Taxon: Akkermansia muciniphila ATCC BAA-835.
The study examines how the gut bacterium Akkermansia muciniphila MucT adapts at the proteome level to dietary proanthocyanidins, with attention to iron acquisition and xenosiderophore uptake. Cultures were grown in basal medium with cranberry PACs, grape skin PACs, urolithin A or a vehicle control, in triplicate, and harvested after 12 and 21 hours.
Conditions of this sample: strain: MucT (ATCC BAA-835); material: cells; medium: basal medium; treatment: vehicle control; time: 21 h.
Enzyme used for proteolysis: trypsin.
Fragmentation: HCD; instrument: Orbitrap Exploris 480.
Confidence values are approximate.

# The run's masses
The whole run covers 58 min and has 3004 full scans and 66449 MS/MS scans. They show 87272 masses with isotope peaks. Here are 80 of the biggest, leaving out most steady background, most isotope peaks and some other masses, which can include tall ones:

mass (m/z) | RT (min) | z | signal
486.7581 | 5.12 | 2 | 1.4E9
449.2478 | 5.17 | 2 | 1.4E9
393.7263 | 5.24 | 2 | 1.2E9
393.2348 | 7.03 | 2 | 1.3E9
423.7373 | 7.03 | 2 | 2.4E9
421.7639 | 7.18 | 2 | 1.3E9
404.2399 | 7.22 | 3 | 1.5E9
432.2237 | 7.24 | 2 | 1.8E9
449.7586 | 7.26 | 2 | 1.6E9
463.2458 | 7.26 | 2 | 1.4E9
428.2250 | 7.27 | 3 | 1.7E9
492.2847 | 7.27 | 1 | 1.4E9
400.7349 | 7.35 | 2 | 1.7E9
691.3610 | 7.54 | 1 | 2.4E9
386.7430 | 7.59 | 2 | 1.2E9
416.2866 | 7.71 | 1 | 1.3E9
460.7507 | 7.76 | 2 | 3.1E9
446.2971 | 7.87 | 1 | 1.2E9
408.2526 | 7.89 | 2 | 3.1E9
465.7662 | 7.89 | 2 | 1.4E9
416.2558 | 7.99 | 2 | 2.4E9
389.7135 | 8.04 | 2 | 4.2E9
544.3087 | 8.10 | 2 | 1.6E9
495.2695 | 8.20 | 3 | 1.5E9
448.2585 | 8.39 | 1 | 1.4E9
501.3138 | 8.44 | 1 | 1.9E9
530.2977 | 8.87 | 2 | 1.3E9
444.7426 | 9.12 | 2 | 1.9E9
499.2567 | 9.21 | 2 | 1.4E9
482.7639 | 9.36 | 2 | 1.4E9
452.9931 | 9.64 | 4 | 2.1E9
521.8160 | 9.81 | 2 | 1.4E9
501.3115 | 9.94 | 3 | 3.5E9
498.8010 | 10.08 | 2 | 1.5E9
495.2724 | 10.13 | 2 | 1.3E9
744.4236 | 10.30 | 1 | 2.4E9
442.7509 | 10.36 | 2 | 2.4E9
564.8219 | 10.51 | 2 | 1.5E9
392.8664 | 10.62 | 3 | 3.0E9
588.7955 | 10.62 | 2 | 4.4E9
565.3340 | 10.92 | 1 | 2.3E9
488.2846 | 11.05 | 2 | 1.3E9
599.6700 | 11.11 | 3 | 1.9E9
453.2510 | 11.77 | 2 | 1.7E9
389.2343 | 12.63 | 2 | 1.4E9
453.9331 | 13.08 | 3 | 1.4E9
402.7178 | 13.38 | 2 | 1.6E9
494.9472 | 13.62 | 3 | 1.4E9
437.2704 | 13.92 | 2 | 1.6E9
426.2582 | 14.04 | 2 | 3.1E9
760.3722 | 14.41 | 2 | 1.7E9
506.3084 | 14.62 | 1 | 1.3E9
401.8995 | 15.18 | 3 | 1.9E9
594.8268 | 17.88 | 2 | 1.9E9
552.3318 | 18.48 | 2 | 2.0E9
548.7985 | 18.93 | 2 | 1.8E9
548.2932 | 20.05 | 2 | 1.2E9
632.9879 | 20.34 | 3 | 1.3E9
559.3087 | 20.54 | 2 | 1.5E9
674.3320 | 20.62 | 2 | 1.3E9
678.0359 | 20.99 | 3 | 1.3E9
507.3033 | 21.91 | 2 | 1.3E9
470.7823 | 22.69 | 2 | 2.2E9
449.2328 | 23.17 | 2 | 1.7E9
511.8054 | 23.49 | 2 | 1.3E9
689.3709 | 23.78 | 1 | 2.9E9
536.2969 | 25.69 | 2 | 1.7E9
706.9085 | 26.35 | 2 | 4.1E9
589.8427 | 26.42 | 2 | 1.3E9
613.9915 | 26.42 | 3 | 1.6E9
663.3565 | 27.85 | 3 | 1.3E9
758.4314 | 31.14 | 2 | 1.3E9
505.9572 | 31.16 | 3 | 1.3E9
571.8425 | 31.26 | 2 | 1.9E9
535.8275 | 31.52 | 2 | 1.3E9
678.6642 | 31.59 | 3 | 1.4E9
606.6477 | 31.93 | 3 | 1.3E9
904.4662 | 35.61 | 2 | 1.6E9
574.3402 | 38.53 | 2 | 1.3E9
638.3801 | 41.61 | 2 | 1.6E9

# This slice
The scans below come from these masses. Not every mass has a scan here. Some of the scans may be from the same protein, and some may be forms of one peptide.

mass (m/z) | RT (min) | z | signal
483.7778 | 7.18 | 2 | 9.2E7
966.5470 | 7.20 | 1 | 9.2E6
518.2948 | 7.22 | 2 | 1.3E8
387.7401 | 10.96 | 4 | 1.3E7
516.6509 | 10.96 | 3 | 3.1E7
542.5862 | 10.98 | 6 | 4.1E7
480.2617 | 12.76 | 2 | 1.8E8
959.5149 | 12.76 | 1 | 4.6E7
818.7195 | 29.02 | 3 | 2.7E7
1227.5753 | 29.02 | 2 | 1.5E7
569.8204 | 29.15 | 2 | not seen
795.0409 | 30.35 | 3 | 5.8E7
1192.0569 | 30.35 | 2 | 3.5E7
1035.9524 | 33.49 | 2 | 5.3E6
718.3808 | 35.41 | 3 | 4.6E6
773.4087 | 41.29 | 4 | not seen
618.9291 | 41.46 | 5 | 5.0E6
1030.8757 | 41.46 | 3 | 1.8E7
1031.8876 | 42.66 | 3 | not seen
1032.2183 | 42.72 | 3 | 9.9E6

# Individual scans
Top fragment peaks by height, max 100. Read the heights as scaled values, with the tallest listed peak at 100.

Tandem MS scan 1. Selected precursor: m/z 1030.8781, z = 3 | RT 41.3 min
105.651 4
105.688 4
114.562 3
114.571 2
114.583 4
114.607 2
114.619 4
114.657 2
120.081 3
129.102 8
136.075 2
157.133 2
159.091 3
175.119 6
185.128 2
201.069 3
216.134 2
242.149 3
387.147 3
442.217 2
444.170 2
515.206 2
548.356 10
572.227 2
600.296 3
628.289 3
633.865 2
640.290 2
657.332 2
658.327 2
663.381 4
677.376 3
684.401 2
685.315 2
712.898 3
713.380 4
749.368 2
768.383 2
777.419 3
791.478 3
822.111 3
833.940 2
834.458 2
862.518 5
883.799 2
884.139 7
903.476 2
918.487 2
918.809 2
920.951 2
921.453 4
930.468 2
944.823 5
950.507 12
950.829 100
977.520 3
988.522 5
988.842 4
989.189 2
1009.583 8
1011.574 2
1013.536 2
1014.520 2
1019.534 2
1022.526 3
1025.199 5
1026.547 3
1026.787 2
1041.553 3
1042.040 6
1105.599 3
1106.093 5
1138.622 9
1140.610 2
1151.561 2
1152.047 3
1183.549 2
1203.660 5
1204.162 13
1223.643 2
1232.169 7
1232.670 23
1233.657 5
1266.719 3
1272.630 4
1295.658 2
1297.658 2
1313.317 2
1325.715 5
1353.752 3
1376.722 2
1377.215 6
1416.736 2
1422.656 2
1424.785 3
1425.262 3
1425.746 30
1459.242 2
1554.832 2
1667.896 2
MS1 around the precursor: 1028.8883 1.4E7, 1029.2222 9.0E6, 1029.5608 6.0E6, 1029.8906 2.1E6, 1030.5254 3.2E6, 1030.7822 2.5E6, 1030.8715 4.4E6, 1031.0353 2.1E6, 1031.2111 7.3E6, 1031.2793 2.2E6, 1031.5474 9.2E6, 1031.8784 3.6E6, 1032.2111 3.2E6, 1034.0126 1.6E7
Match: AGIPCWGPVKESAQLEASKEFAKDFLLR
Confidence: 0.99
Protein: Phosphoribosylamine--glycine ligase (purD, B2UN65)
Marked peaks:
120.081: F immonium
159.091: W immonium
175.119: y1
242.149: b3
387.147: internal-PCW
442.217: b5
444.170: internal-PCWG
548.356: y4
600.296: a6
628.289: b6
633.865: y10++
640.290: internal-PCWGPV
663.381: y5
677.376: y11++
685.315: b7
712.898: y12++
777.419: y13++
791.478: y6
862.518: y7
1009.583: y8
1025.199: precursor-NH3+++
1041.553: y18++
1105.599: y19++
1106.093: y19++ M+1
1138.622: y9
1203.660: y21++
1204.162: y21++ M+1
1223.643: y22-NH3++
1232.169: y22++
1266.719: y10
1353.752: y11
1376.722: y24++
1416.736: y25-NH3++
1424.785: y12
1425.262: y25++

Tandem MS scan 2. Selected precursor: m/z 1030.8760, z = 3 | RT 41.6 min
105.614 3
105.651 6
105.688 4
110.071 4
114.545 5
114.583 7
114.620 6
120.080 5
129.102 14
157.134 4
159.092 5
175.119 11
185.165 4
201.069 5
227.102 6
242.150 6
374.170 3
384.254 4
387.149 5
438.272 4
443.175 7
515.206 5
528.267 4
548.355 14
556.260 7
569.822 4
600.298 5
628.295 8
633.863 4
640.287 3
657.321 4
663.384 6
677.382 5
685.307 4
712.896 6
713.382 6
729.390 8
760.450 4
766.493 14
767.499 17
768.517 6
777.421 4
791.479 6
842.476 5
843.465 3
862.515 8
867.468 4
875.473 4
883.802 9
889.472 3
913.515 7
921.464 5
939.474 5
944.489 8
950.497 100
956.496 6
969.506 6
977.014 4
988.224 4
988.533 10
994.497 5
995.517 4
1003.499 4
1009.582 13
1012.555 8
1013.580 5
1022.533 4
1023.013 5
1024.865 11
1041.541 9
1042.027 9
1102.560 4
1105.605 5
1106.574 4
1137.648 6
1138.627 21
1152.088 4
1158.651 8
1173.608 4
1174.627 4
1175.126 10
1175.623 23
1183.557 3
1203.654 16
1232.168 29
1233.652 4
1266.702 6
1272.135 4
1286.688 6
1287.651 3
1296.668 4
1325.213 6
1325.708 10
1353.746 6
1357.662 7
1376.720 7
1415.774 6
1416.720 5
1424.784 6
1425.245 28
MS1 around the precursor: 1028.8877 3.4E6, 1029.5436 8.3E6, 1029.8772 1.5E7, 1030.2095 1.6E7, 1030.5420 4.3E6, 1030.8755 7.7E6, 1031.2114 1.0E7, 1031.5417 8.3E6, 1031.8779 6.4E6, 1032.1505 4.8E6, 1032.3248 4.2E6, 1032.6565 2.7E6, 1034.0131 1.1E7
The same precursor as scan 1 and at about the same time. Shared peaks include scan 1's y12++, y13++, y18++, y19++, y21++, y22++, y24++ and y25++.
Match: AGIPCWGPVKESAQLEASKEFAKDFLLR
Confidence: 0.99
Protein: Phosphoribosylamine--glycine ligase (purD, B2UN65)
Marked peaks:
120.080: F immonium
159.092: W immonium
175.119: y1
242.150: b3
387.149: internal-PCW
548.355: y4
569.822: y9++
600.298: a6
628.295: b6
633.863: y10++
640.287: internal-PCWGPV
657.321: a7
663.384: y5
677.382: y11++
685.307: b7
712.896: y12++
777.421: y13++
791.479: y6
862.515: y7
889.472: y15-NH3++
950.497: y25+++
977.014: b19++
1009.582: y8
1024.865: precursor-H2O+++
1041.541: y18++
1105.605: y19++
1138.627: y9
1203.654: y21++
1232.168: y22++
1272.135: b24++
1325.213: y23++
1325.708: y23++ M+1
1353.746: y11
1376.720: y24++
1416.720: y25-NH3++
1424.784: y12
1425.245: y25++

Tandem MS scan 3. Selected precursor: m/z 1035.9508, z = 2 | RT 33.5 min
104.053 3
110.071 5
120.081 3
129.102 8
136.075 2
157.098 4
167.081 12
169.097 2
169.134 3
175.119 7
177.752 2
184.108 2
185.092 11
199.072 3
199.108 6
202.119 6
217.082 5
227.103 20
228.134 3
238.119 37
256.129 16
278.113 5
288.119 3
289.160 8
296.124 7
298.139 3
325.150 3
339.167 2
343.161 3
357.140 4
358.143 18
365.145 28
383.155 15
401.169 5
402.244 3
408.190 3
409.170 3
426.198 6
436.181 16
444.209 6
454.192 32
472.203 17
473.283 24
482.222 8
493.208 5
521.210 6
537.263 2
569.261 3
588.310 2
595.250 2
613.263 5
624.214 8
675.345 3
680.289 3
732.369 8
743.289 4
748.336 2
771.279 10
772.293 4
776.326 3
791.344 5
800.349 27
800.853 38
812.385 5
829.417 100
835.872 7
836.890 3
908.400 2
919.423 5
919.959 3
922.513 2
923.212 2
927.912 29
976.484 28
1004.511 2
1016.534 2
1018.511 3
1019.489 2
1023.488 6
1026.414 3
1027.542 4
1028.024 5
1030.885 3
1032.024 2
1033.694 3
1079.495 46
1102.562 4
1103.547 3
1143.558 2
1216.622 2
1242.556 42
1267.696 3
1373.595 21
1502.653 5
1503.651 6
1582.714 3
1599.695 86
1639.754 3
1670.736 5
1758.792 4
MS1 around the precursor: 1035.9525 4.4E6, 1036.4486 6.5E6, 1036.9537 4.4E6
Match: ESPSAPEMYCFPGSDAINR
Confidence: 0.99
Protein: Phosphoribosylamine--glycine ligase (purD, B2UN65)
Marked peaks:
104.053: M immonium
120.081: F immonium
136.075: Y immonium
157.098: internal-SP-CO
167.081: internal-SP-H2O
169.097: internal-AP
175.119: y1
185.092: internal-SP
199.072: b2-H2O
199.108: internal-PE-CO
217.082: b2
227.103: internal-PE
228.134: internal-IN
238.119: internal-PSA-H2O
256.129: internal-PSA
289.160: y2
296.124: b3-H2O
298.139: internal-APE
343.161: internal-SPSA
357.140: internal-PGSD
358.143: internal-PEM
383.155: b4-H2O
401.169: b4
402.244: y3
444.209: a5
454.192: b5-H2O
472.203: b5
473.283: y4
482.222: internal-PSAPE
521.210: internal-PEMY
569.261: b6
588.310: y5
613.263: y11-NH3++
624.214: internal-PEMYC
675.345: y6
680.289: b7-H2O
732.369: y7
791.344: y14-H2O++
800.349: y14++
800.853: y14++ M+1
812.385: y8-NH3
829.417: y8
835.872: y15++
927.912: y17++
976.484: y9
1079.495: y10
1242.556: y11
1373.595: y12
1502.653: y13
1503.651: y13 M+1
1599.695: y14
1670.736: y15

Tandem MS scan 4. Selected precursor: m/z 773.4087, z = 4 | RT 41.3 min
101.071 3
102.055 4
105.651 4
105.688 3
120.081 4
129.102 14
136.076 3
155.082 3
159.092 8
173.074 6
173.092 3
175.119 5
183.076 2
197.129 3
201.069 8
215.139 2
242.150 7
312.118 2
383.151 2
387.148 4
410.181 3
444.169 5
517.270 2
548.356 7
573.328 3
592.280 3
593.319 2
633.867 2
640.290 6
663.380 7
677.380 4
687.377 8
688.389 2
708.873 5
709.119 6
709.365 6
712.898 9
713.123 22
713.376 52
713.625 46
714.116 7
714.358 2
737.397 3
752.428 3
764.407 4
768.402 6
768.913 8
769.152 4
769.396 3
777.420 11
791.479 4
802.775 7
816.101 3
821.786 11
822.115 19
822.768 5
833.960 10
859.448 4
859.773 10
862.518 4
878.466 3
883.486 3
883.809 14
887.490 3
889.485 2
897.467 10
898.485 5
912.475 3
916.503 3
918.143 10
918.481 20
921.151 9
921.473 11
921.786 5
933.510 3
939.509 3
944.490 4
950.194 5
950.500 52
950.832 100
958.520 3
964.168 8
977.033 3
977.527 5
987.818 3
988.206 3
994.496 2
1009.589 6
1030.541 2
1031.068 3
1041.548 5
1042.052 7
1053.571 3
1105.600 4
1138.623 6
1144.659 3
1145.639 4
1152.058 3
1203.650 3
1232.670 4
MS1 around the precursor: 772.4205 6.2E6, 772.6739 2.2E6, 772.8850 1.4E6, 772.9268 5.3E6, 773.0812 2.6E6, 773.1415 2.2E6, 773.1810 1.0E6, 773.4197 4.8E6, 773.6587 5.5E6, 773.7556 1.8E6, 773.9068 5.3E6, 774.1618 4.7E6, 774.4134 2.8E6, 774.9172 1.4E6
Same neutral mass as scan 2, in a different charge state and at about the same time. Shared peaks include that scan's y10++, y11++, y12++, y13++, y18++, y19++, y21++ and y25+++.
Match: AGIPCWGPVKESAQLEASKEFAKDFLLR
Confidence: 0.99
Protein: Phosphoribosylamine--glycine ligase (purD, B2UN65)
Marked peaks:
101.071: a2
102.055: E immonium
120.081: F immonium
159.092: W immonium
175.119: y1
242.150: b3
387.148: internal-PCW
444.169: internal-PCWG
548.356: y4
633.867: y10++
640.290: internal-PCWGPV
663.380: y5
677.380: y11++
712.898: y12++
713.123: y25++++
713.376: y25++++ M+1
713.625: y25++++ M+2
737.397: y19+++
768.402: y13-H2O++
768.913: precursor-H2O++++
769.152: precursor-NH3++++
769.396: b15++
777.420: y13++
791.479: y6
802.775: y21+++
821.786: y22+++
822.115: y22+++ M+1
833.960: y14++
862.518: y7
883.809: y23+++
889.485: y15-NH3++
918.143: y24+++
918.481: y24+++ M+1
933.510: y16++
950.500: y25+++
950.832: y25+++ M+1
977.033: y17++
977.527: y17++ M+1
988.206: y26+++
1009.589: y8
1041.548: y18++
1042.052: y18++ M+1
1105.600: y19++
1138.623: y9
1203.650: y21++

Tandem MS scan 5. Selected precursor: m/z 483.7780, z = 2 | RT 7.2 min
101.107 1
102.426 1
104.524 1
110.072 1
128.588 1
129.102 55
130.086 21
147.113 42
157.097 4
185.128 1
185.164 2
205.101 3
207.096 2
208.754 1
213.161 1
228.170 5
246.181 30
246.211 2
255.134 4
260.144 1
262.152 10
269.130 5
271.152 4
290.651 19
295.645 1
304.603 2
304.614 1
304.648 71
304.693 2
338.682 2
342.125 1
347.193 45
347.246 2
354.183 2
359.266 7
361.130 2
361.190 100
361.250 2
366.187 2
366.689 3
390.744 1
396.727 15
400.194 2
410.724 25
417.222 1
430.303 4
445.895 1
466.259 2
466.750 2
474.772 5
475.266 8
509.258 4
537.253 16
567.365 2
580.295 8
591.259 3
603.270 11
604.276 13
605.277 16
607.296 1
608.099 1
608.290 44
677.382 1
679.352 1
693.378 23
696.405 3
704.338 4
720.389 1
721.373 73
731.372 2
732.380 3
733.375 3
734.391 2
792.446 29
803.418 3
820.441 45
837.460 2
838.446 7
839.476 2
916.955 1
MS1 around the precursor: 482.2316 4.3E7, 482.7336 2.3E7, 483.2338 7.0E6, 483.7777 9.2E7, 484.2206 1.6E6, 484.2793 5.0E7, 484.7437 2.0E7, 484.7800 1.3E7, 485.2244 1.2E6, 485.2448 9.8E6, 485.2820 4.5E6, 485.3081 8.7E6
Match: GGREHALVK
Confidence: 0.99
Protein: Phosphoribosylamine--glycine ligase (purD, B2UN65)
Marked peaks:
101.107: K immonium
110.072: H immonium
129.102: y1-H2O
130.086: y1-NH3
147.113: y1
185.128: internal-AL
185.164: internal-LV-CO
213.161: internal-LV
228.170: y2-H2O
246.181: y2
269.130: b5++
271.152: b3
295.645: b6-H2O++
304.648: b6++
359.266: y3
361.190: b7++
400.194: b4
410.724: b8++
430.303: y4
474.772: precursor-H2O++
475.266: precursor-NH3++
509.258: a5
537.253: b5
567.365: y5
580.295: a6
591.259: b6-NH3
608.290: b6
693.378: a7
696.405: y6
721.373: b7
792.446: a8
803.418: b8-NH3
820.441: b8

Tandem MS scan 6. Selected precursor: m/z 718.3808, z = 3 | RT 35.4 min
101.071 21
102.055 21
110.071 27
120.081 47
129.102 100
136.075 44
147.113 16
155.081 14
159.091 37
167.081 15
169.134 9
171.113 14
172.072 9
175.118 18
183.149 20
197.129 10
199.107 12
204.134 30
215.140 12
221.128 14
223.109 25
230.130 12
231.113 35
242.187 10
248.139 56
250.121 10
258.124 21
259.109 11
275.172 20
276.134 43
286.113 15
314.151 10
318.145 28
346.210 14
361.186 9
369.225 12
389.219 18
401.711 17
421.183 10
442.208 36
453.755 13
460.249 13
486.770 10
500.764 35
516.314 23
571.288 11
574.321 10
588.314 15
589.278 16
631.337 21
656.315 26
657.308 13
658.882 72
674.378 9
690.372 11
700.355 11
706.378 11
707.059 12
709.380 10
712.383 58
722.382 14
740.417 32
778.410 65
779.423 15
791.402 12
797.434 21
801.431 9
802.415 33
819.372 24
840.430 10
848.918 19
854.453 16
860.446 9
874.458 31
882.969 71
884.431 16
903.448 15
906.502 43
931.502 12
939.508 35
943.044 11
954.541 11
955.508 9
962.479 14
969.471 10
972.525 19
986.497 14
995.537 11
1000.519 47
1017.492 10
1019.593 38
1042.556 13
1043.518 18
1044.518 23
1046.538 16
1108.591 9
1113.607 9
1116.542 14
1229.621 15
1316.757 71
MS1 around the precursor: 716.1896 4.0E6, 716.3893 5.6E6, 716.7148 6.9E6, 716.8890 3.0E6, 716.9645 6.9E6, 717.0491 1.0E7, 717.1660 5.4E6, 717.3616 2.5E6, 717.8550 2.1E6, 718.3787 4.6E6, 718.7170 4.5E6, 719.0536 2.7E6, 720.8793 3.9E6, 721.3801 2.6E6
Match: QFIGNNYPTVLKFDGLAAGK
Confidence: 0.90
Protein: Phosphoribosylamine--glycine ligase (purD, B2UN65)
Marked peaks:
101.071: a1
120.081: F immonium
129.102: y1-H2O
136.075: Y immonium
147.113: y1
171.113: internal-IG
172.072: internal-GN
199.107: internal-PT
204.134: y2
242.187: internal-LK
248.139: a2
258.124: b2-H2O
259.109: b2-NH3
275.172: y3
276.134: b2
286.113: internal-GNN
346.210: y4
389.219: b3
453.755: y9++
516.314: y6
631.337: y7
656.315: b6-H2O
658.882: y13++
712.383: precursor-H2O+++
740.417: y14++
778.410: y8
797.434: y15++
819.372: b7-H2O
854.453: y16++
874.458: y17-NH3++
882.969: y17++
906.502: y9
939.508: y18++
1019.593: y10
1116.542: b10-H2O
1229.621: b11-H2O
1316.757: y13

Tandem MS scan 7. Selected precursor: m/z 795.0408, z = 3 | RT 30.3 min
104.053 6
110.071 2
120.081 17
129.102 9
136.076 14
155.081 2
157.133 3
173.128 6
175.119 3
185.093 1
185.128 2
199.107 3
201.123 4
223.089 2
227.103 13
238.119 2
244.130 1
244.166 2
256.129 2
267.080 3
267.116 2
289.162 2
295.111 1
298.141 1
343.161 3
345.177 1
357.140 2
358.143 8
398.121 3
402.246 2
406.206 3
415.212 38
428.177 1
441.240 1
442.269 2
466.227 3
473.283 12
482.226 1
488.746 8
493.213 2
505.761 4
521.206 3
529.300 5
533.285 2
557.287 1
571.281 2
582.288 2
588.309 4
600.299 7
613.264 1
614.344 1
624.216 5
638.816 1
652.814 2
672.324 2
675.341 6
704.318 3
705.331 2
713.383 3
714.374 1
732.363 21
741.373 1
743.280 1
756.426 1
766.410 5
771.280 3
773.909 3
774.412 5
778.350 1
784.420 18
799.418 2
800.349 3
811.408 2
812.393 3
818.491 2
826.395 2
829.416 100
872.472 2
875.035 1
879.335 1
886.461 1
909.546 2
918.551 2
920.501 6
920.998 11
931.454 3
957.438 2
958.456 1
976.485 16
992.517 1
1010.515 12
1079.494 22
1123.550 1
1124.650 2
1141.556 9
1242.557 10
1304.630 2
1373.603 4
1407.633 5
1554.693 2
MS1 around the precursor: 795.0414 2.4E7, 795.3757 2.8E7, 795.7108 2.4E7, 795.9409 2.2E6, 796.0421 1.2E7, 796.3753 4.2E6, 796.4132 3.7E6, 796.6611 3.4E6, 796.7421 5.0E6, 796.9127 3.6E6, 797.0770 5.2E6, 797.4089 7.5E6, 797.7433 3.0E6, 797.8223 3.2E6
Relative to scan 3, this peptide measures about 312.21 Da heavier. The peaks in common include scan 3's y6, y7, y8, y9, y10, y11, y12 and y14++. Moved by the same mass: scan 3's b2 to 529.300 (b5 here), b4 to 713.383 (b7 here), b5 to 784.420 (b8 here).
Match: ALKESPSAPEMYCFPGSDAINR
Confidence: 0.99
Protein: Phosphoribosylamine--glycine ligase (purD, B2UN65)
Marked peaks:
104.053: M immonium
120.081: F immonium
136.076: Y immonium
155.081: internal-PG
157.133: a2
175.119: y1
185.093: internal-SP
185.128: b2
199.107: internal-PE-CO
227.103: internal-PE
238.119: internal-PSA-H2O
256.129: internal-PSA
267.080: internal-YC
267.116: internal-MY-CO
289.162: y2
295.111: internal-MY
298.141: internal-APE
343.161: internal-SPSA
345.177: internal-KES
357.140: internal-PGSD
358.143: internal-PEM
398.121: internal-MYC
402.246: y3
406.206: y8-H2O++
415.212: y8++
428.177: internal-PGSDA
441.240: b9++
442.269: b4
473.283: y4
482.226: internal-PSAPE
488.746: y9++
505.761: b10++
521.206: internal-PEMY
529.300: b5
571.281: b11++
588.309: y5
613.264: y11-NH3++
624.216: internal-PEMYC
652.814: b12++
675.341: y6
704.318: b13++
713.383: b7
732.363: y7
756.426: a8
766.410: b8-H2O
771.280: internal-PEMYCF
784.420: b8
800.349: y14++
811.408: y8-H2O
812.393: y8-NH3
829.416: y8
976.485: y9
1010.515: b10
1079.494: y10
1123.550: b11-H2O
1141.556: b11
1242.557: y11
1304.630: b12
1373.603: y12
1407.633: b13
1554.693: b14

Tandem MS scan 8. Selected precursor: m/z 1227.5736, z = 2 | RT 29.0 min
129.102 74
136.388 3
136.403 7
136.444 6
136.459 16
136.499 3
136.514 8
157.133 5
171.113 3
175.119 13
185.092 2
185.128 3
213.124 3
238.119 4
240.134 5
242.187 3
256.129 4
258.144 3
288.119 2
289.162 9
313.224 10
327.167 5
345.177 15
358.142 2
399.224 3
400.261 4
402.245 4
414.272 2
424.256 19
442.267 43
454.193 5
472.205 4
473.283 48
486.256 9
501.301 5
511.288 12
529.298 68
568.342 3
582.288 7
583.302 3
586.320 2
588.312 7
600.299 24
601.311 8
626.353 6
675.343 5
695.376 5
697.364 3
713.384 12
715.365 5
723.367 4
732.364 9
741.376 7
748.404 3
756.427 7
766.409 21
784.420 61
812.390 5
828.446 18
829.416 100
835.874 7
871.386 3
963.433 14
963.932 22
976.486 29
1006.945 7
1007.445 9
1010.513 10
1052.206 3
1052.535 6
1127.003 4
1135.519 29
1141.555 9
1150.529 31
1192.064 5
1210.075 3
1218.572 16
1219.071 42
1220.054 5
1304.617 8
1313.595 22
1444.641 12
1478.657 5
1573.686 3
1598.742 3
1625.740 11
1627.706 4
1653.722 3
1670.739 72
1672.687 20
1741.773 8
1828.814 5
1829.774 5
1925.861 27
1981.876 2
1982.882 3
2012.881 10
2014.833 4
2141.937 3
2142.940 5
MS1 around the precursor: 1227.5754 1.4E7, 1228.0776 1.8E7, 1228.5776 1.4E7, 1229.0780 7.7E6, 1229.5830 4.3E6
Compared with scan 7, this peptide measures about 71.03 Da heavier. The peaks in common include scan 7's y2, y3, y4, y5, y6, y7, y8 and y9. Shifted by that mass: that scan's b13 to 1478.657, b14 to 1625.740, y10 to 1150.529, y11 to 1313.595, y12 to 1444.641.
Match: ALKESPSAPEMYC[+71.0371]FPGSDAINR
Confidence: 0.90
Protein: Phosphoribosylamine--glycine ligase (purD, B2UN65)
Marked peaks:
157.133: a2
175.119: y1
185.092: internal-SP
185.128: b2
238.119: internal-PSA-H2O
240.134: internal-KE-H2O
242.187: internal-LK
256.129: internal-PSA
258.144: internal-KE
289.162: y2
313.224: b3
327.167: internal-KES-H2O
345.177: internal-KES
358.142: internal-PEM
402.245: y3
414.272: a4
424.256: b4-H2O
442.267: b4
473.283: y4
501.301: a5
511.288: b5-H2O
529.298: b5
588.312: y5
626.353: b6
675.343: y6
695.376: b7-H2O
713.384: b7
732.364: y7
756.427: a8
766.409: b8-H2O
784.420: b8
812.390: y8-NH3
829.416: y8
835.874: y14++
871.386: y15++
963.433: y17++
963.932: y17++ M+1
976.486: y9
1006.945: y18++
1007.445: y18++ M+1
1010.513: b10
1127.003: y20-NH3++
1135.519: y20++
1141.555: b11
1150.529: y10
1192.064: y21++
1218.572: precursor-H2O++
1219.071: precursor-NH3++
1304.617: b12
1313.595: y11
1444.641: y12
1478.657: b13
1573.686: y13
1625.740: b14
1653.722: y14-NH3
1670.739: y14
1741.773: y15
1828.814: y16
1925.861: y17
1981.876: b18
1982.882: b18 M+1
2012.881: y18
2141.937: y19
2142.940: y19 M+1

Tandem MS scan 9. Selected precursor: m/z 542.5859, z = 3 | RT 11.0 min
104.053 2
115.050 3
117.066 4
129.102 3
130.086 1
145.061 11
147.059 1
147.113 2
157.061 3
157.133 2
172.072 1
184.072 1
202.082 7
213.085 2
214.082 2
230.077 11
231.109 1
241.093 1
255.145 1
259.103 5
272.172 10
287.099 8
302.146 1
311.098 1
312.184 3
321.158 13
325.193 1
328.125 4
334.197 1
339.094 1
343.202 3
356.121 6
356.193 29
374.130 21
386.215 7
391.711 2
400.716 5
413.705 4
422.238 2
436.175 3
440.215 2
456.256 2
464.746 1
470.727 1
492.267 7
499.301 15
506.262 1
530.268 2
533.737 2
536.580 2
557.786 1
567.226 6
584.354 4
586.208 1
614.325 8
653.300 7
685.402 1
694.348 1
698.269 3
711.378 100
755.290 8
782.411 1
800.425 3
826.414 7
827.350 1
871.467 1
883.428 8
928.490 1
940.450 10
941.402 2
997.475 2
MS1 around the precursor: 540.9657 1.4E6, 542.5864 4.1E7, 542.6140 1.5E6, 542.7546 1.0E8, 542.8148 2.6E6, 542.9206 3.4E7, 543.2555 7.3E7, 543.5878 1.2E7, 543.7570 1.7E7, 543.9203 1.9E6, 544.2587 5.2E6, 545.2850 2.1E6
Match: unidentified
Several fragments fit a peptide of similar m/z: SGGGDPDLNPR (2+, m/z 542.75): b2 145.061, b3 202.082, b4 259.103, y2 272.172, b5 374.130, y3 386.215, y4 499.301, b7 586.208, y5 614.325, y6 711.378, y8 883.428, y9 940.450, y10 997.475

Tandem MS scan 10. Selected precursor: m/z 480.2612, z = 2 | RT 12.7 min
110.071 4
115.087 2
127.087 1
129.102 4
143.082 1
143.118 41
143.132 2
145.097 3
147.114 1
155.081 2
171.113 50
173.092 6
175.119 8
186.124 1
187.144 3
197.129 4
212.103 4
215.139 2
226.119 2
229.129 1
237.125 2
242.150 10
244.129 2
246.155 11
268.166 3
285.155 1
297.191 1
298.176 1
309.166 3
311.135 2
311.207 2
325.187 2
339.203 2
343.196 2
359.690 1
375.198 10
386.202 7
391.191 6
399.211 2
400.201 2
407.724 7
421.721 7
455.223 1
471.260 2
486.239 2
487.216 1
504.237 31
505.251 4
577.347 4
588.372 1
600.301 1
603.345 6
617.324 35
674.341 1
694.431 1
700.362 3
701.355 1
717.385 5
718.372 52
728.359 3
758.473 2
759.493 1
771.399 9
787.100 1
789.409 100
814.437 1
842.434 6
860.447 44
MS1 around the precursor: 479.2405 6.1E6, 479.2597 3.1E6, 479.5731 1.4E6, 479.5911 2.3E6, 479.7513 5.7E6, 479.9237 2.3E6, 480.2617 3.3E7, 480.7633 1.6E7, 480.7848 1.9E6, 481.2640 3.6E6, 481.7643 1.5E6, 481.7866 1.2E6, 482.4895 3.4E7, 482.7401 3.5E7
Match: VAATLEEAR
Confidence: 0.99
Protein: Phosphoribosylamine--glycine ligase (purD, B2UN65)
Marked peaks:
115.087: internal-AA-CO
143.082: internal-AA
143.118: a2
145.097: internal-AT-CO
155.081: internal-AT-H2O
171.113: b2
173.092: internal-AT
175.119: y1
187.144: internal-TL-CO
197.129: internal-TL-H2O
215.139: internal-TL
226.119: internal-AAT-H2O
229.129: y2-NH3
242.150: b3
244.129: internal-AAT
246.155: y2
309.166: y5++
325.187: b4-H2O
343.196: b4
359.690: y6++
375.198: y3
386.202: y7-H2O++
421.721: y8-H2O++
471.260: precursor-H2O++
487.216: y4-NH3
504.237: y4
600.301: y5-NH3
617.324: y5
700.362: y6-H2O
718.372: y6
771.399: y7-H2O
789.409: y7
842.434: y8-H2O
860.447: y8

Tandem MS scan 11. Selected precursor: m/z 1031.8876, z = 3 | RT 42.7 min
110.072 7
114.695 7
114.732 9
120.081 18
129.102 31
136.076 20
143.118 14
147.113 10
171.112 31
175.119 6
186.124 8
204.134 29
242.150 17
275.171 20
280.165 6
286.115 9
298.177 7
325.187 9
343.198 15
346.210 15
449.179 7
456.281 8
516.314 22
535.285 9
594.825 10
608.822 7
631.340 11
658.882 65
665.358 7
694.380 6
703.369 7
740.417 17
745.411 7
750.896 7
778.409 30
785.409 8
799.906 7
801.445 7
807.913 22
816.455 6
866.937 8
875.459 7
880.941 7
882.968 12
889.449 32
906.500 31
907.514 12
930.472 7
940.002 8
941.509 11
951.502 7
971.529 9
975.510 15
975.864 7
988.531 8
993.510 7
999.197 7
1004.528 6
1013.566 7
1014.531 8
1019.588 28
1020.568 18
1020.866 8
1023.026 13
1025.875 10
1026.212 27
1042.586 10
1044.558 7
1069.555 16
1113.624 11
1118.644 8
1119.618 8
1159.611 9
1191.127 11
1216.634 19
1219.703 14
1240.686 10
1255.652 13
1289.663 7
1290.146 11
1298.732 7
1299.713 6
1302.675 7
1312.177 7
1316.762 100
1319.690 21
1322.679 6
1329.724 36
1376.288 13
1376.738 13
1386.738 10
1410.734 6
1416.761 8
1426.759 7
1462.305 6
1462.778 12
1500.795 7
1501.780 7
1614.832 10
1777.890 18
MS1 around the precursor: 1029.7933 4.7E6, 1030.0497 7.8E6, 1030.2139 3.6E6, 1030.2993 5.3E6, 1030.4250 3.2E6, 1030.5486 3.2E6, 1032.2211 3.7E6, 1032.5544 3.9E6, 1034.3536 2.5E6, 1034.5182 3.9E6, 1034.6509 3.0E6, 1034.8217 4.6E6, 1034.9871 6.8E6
Compared with scan 6, this peptide measures about 940.52 Da heavier. Shared peaks include scan 6's y7, y8, y9, y10, y13, y13++, y14++ and y17++. Moved by the same mass: that scan's b2 to 1216.634 (b11 here), b3 to 1329.724 (b12 here).
Match: VAATLEEARQFIGNNYPTVLKFDGLAAGK
Confidence: 0.99
Protein: Phosphoribosylamine--glycine ligase (purD, B2UN65)
Marked peaks:
120.081: F immonium
129.102: y1-H2O
136.076: Y immonium
143.118: a2
147.113: y1
171.112: b2
186.124: y2-H2O
204.134: y2
242.150: b3
275.171: y3
280.165: internal-PTV-H2O
286.115: internal-GNN
298.177: internal-PTV
325.187: b4-H2O
343.198: b4
346.210: y4
449.179: internal-GNNY
456.281: b5
516.314: y6
535.285: b10++
608.822: b11++
631.340: y7
658.882: y13++
665.358: b12++
740.417: y14++
750.896: b14++
778.409: y8
785.409: b8
807.913: b15++
880.941: b16-NH3++
882.968: y17++
889.449: b16++
906.500: y9
941.509: b9
951.502: y26+++
1004.528: y19-NH3++
1019.588: y10
1025.875: precursor-H2O+++
1026.212: precursor-NH3+++
1069.555: b10
1118.644: y11
1216.634: b11
1219.703: y12
1289.663: b23++
1298.732: y13-H2O
1299.713: y13-NH3
1316.762: y13
1319.690: y24++
1329.724: b12
1386.738: b13
1426.759: y26++
1462.778: y14-NH3
1500.795: b14
1614.832: b15
1777.890: b16

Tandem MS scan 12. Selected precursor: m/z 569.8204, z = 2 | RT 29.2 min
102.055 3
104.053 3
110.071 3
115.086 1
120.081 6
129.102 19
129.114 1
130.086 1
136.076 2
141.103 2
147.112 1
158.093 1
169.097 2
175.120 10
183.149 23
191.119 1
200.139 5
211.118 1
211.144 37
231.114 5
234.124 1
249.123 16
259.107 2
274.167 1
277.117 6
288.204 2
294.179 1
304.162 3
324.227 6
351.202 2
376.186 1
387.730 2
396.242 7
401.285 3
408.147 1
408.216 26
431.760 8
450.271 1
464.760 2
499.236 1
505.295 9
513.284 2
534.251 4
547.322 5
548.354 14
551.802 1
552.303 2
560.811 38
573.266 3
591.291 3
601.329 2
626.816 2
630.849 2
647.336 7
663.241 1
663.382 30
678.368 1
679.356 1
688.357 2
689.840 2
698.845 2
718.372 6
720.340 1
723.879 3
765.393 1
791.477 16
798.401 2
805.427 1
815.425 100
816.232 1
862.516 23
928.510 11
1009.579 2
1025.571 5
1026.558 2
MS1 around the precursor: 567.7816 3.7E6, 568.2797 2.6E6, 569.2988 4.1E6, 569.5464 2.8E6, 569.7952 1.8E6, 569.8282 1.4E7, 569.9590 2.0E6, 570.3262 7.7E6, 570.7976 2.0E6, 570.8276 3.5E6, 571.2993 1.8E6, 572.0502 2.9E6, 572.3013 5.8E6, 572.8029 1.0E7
Relative to scan 4, this peptide measures about 1951.98 Da lighter. The peaks in common include that scan's y1, y4, y5, y6, y7 and y8.
Match: EFAKDFLLR
Confidence: 0.90
Protein: Phosphoribosylamine--glycine ligase (purD, B2UN65)
Marked peaks:
102.055: a1
120.081: F immonium
129.114: R immonium
158.093: y1-NH3
175.120: y1
249.123: a2
259.107: b2-H2O
277.117: b2
288.204: y2
376.186: internal-DFL
387.730: y6-NH3++
396.242: y6++
401.285: y3
431.760: y7++
505.295: y8++
548.354: y4
560.811: precursor-H2O++
573.266: b5-H2O
663.382: y5
720.340: b6-H2O
791.477: y6
862.516: y7
1009.579: y8
Probable second peptide in the scan: LPIPALTEER (2+, m/z 569.83): b2 211.144, y2 304.162, b3 324.227, y4 534.251, y5 647.336, y6 718.372, y7 815.425, y8 928.510

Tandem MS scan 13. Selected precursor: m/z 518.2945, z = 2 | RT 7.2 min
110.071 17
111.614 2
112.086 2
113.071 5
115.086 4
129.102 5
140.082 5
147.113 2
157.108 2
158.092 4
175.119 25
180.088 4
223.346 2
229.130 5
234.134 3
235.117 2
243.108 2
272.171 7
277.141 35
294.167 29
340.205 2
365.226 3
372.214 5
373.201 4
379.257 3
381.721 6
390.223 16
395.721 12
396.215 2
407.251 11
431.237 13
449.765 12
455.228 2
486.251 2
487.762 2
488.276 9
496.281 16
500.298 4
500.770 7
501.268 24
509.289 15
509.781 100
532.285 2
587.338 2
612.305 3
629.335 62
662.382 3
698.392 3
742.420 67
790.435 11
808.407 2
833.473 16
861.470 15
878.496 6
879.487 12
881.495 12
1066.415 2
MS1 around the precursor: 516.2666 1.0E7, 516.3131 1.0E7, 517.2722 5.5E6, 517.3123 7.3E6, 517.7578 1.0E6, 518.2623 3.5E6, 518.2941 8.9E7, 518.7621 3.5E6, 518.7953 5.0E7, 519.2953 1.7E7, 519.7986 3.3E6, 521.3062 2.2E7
Match: HRIPTGQAR
Confidence: 0.99
Protein: Phosphoribosylamine--glycine ligase (purD, B2UN65)
Marked peaks:
110.071: H immonium
112.086: R-NH3 immonium
157.108: y1-H2O
158.092: y1-NH3
175.119: y1
229.130: y2-NH3
277.141: b2-NH3
294.167: b2
379.257: a3
390.223: b3-NH3
395.721: b7++
407.251: b3
431.237: y4
449.765: y8++
455.228: internal-PTGQA
509.289: precursor-H2O++
509.781: precursor-NH3++
532.285: y5
587.338: b5-H2O
612.305: y6-NH3
629.335: y6
662.382: b6
742.420: y7
790.435: b7
833.473: a8
861.470: b8
881.495: y8-NH3

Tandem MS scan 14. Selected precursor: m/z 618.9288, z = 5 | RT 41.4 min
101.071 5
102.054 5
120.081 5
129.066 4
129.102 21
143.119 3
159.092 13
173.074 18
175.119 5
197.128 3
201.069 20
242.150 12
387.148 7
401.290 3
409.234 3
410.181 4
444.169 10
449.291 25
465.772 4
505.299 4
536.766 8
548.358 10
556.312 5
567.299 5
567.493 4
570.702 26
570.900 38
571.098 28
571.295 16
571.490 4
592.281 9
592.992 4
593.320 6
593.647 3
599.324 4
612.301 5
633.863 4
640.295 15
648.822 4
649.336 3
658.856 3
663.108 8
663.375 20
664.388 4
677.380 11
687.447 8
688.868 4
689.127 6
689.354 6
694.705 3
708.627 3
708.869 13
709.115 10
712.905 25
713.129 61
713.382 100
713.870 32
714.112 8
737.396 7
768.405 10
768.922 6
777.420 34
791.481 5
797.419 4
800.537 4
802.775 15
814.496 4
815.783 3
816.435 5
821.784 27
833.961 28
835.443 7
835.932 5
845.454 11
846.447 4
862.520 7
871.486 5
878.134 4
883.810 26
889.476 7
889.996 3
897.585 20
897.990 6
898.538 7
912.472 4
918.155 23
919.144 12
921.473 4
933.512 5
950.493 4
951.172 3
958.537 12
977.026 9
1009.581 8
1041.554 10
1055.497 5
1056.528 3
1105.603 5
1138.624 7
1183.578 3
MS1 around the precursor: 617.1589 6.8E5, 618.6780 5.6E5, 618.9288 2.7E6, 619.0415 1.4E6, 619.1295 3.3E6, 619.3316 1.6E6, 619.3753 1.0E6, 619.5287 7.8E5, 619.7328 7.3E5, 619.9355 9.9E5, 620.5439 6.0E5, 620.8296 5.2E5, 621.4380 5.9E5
Same neutral mass as scan 2, in a different charge state and at about the same time. Recurring here: that scan's y9, y10++, y11++, y12++, y13++, y18++, y19++ and y25+++.
Match: AGIPCWGPVKESAQLEASKEFAKDFLLR
Confidence: 0.99
Protein: Phosphoribosylamine--glycine ligase (purD, B2UN65)
Marked peaks:
101.071: a2
102.054: E immonium
120.081: F immonium
129.066: b2
159.092: W immonium
175.119: y1
242.150: b3
387.148: internal-PCW
401.290: y3
444.169: internal-PCWG
505.299: y8++
548.358: y4
556.312: y14+++
570.702: y25^5
570.900: y25^5 M+1
571.098: y25^5 M+2
571.295: y25^5 M+3
593.320: y26^5
633.863: y10++
640.295: internal-PCWGPV
648.822: b13++
663.375: y5
677.380: y11++
694.705: y18+++
712.905: y12++
737.396: y19+++
768.405: y13-H2O++
777.420: y13++
791.481: y6
802.775: y21+++
821.784: y22+++
833.961: y14++
862.520: y7
883.810: y23+++
889.476: y15-NH3++
897.990: y15++
918.155: y24+++
933.512: y16++
950.493: y25+++
977.026: y17++
1009.581: y8
1041.554: y18++
1105.603: y19++
1138.624: y9

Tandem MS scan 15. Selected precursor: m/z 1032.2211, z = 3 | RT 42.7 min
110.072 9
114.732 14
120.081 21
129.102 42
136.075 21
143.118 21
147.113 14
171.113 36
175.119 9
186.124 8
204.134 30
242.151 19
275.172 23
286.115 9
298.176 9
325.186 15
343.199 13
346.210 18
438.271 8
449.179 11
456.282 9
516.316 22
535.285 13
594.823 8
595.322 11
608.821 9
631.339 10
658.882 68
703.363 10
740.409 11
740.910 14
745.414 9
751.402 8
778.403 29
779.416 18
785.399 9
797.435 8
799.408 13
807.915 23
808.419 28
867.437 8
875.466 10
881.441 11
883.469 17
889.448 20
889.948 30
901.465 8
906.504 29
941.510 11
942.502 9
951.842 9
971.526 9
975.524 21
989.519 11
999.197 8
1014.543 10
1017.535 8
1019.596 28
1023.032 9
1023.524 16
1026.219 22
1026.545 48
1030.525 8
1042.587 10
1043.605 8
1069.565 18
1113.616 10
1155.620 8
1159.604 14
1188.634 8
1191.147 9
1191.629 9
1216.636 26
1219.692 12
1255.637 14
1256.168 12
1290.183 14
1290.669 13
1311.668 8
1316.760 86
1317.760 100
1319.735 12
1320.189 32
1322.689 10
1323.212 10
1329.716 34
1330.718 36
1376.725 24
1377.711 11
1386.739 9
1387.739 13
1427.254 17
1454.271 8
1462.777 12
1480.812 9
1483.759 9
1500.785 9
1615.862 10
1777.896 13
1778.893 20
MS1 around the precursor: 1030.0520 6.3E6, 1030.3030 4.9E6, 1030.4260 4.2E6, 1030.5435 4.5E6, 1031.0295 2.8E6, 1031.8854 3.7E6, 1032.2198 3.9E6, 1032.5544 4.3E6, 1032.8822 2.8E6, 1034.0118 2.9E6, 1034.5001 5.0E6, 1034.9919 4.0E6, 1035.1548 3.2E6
Match: VAATLEEARQFIGNN[+0.9840]YPTVLKFDGLAAGK
Confidence: 0.30
Close rivals: VAATLEEARQFIGN[+0.9840]NYPTVLKFDGLAAGK - 0.10
Protein: Phosphoribosylamine--glycine ligase (purD, B2UN65), if the peptide is right
Marked peaks (first sequence):
120.081: F immonium
129.102: y1-H2O
136.075: Y immonium
143.118: a2
147.113: y1
171.113: b2
186.124: y2-H2O
204.134: y2
242.151: b3
275.172: y3
298.176: internal-PTV
325.186: b4-H2O
343.199: b4
346.210: y4
438.271: b5-H2O
456.282: b5
516.316: y6
535.285: b10++
608.821: b11++
631.339: y7
658.882: y13++
740.409: y14++
740.910: y14++ M+1
778.403: y8
785.399: b8
799.408: b15-H2O++
808.419: b15++
881.441: b16-NH3++
883.469: y17++
889.948: b16++
906.504: y9
941.510: b9
999.197: y28+++
1019.596: y10
1026.219: precursor-H2O+++
1026.545: precursor-NH3+++
1069.565: b10
1155.620: y21++
1188.634: a11
1191.147: y22++
1216.636: b11
1219.692: y12
1255.637: y23++
1290.183: b23++
1311.668: y24-NH3++
1316.760: y13
1317.760: y13 M+1
1320.189: y24++
1329.716: b12
1330.718: b12 M+1
1376.725: y25++
1386.739: b13
1387.739: b13 M+1
1427.254: y26++
1454.271: y27-NH3++
1462.777: y27++
1483.759: b14-NH3
1500.785: b14
1778.893: b16

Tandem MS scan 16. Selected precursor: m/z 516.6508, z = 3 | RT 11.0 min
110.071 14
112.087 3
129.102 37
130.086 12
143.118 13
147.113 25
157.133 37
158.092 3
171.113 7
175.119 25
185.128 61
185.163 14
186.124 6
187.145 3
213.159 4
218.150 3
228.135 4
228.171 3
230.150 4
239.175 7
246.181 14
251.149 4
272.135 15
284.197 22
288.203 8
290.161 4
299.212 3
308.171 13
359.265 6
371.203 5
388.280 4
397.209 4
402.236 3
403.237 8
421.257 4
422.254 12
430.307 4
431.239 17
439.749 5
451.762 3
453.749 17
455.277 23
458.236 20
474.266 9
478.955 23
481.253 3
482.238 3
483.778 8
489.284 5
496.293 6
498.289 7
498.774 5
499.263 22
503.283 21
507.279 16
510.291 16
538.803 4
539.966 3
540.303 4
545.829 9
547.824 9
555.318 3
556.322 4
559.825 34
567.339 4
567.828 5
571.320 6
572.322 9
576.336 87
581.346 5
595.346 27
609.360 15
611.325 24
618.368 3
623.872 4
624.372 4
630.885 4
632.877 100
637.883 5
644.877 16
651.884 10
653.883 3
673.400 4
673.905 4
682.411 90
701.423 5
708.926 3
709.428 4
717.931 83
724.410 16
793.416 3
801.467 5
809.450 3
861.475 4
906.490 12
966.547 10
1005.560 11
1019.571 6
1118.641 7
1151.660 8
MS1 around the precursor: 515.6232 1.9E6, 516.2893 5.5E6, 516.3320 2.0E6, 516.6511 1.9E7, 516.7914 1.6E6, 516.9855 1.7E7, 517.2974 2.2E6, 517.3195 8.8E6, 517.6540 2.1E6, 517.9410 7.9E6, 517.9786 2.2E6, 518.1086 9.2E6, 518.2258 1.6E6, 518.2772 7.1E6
Against scan 5, the neutral mass is about 581.39 Da heavier. Recurring here: scan 5's y1, y2 and y3. Shifted by that mass, divided by the ion's charge: scan 5's b5 to 1118.641 (b11 here), b5++ to 559.825 (b11++ here), b6++ to 595.346 (b12++ here), b7++ to 651.884 (b13++ here), b8++ to 701.423 (b14++ here).
Match: IAVIGKGGREHALVK
Confidence: 0.99
Protein: Phosphoribosylamine--glycine ligase (purD, B2UN65)
Marked peaks:
110.071: H immonium
112.087: R-NH3 immonium
129.102: y1-H2O
130.086: y1-NH3
143.118: internal-AV-CO
147.113: y1
157.133: a2
171.113: internal-AV
185.128: b2
186.124: internal-GK
213.159: internal-VI
228.171: y2-H2O
246.181: y2
284.197: b3
359.265: y3
421.257: internal-HALV
422.254: y12+++
455.277: y13+++
478.955: y14+++
483.778: y9++
547.824: y10++
559.825: b11++
567.828: y11-NH3++
576.336: y11++
595.346: b12++
623.872: y12-H2O++
624.372: y12-H2O++ M+1
632.877: y12++
651.884: b13++
673.400: y13-H2O++
673.905: y13-NH3++
682.411: y13++
701.423: b14++
708.926: y14-H2O++
709.428: y14-H2O++ M+1
717.931: y14++
966.547: y9
1118.641: b11
1151.660: y11

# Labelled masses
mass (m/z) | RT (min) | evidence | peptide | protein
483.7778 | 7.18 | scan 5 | GGREHALVK | purD
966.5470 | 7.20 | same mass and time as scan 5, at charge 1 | GGREHALVK | purD
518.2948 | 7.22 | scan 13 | HRIPTGQAR | purD
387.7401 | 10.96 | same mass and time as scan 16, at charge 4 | IAVIGKGGREHALVK | purD
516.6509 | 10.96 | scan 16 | IAVIGKGGREHALVK | purD
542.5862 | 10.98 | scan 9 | unknown | -
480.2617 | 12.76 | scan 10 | VAATLEEAR | purD
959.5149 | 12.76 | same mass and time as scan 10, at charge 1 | VAATLEEAR | purD
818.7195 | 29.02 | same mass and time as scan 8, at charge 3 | ALKESPSAPEMYC[+71.0371]FPGSDAINR | purD
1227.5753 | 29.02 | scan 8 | ALKESPSAPEMYC[+71.0371]FPGSDAINR | purD
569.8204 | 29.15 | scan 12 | EFAKDFLLR | purD
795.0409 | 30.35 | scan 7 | ALKESPSAPEMYCFPGSDAINR | purD
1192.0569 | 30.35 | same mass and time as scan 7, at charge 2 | ALKESPSAPEMYCFPGSDAINR | purD
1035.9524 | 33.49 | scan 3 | ESPSAPEMYCFPGSDAINR | purD
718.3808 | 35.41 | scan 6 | QFIGNNYPTVLKFDGLAAGK | purD
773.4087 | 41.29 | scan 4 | AGIPCWGPVKESAQLEASKEFAKDFLLR | purD
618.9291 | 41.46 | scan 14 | AGIPCWGPVKESAQLEASKEFAKDFLLR | purD
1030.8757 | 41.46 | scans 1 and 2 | AGIPCWGPVKESAQLEASKEFAKDFLLR | purD
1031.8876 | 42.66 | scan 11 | VAATLEEARQFIGNNYPTVLKFDGLAAGK | purD
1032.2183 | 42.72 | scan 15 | VAATLEEARQFIGNN[+0.9840]YPTVLKFDGLAAGK (only a guess) | purD, if the peptide is right

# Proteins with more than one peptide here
- Scans 1, 2, 3, 4, 5, 6, 7, 8, 10, 11, 12, 13, 14 and 16: 10 peptides of Phosphoribosylamine--glycine ligase (purD, B2UN65). These scans cover residues 3-39 and 85-150 of its 418 residues. Scan 15 may belong here too.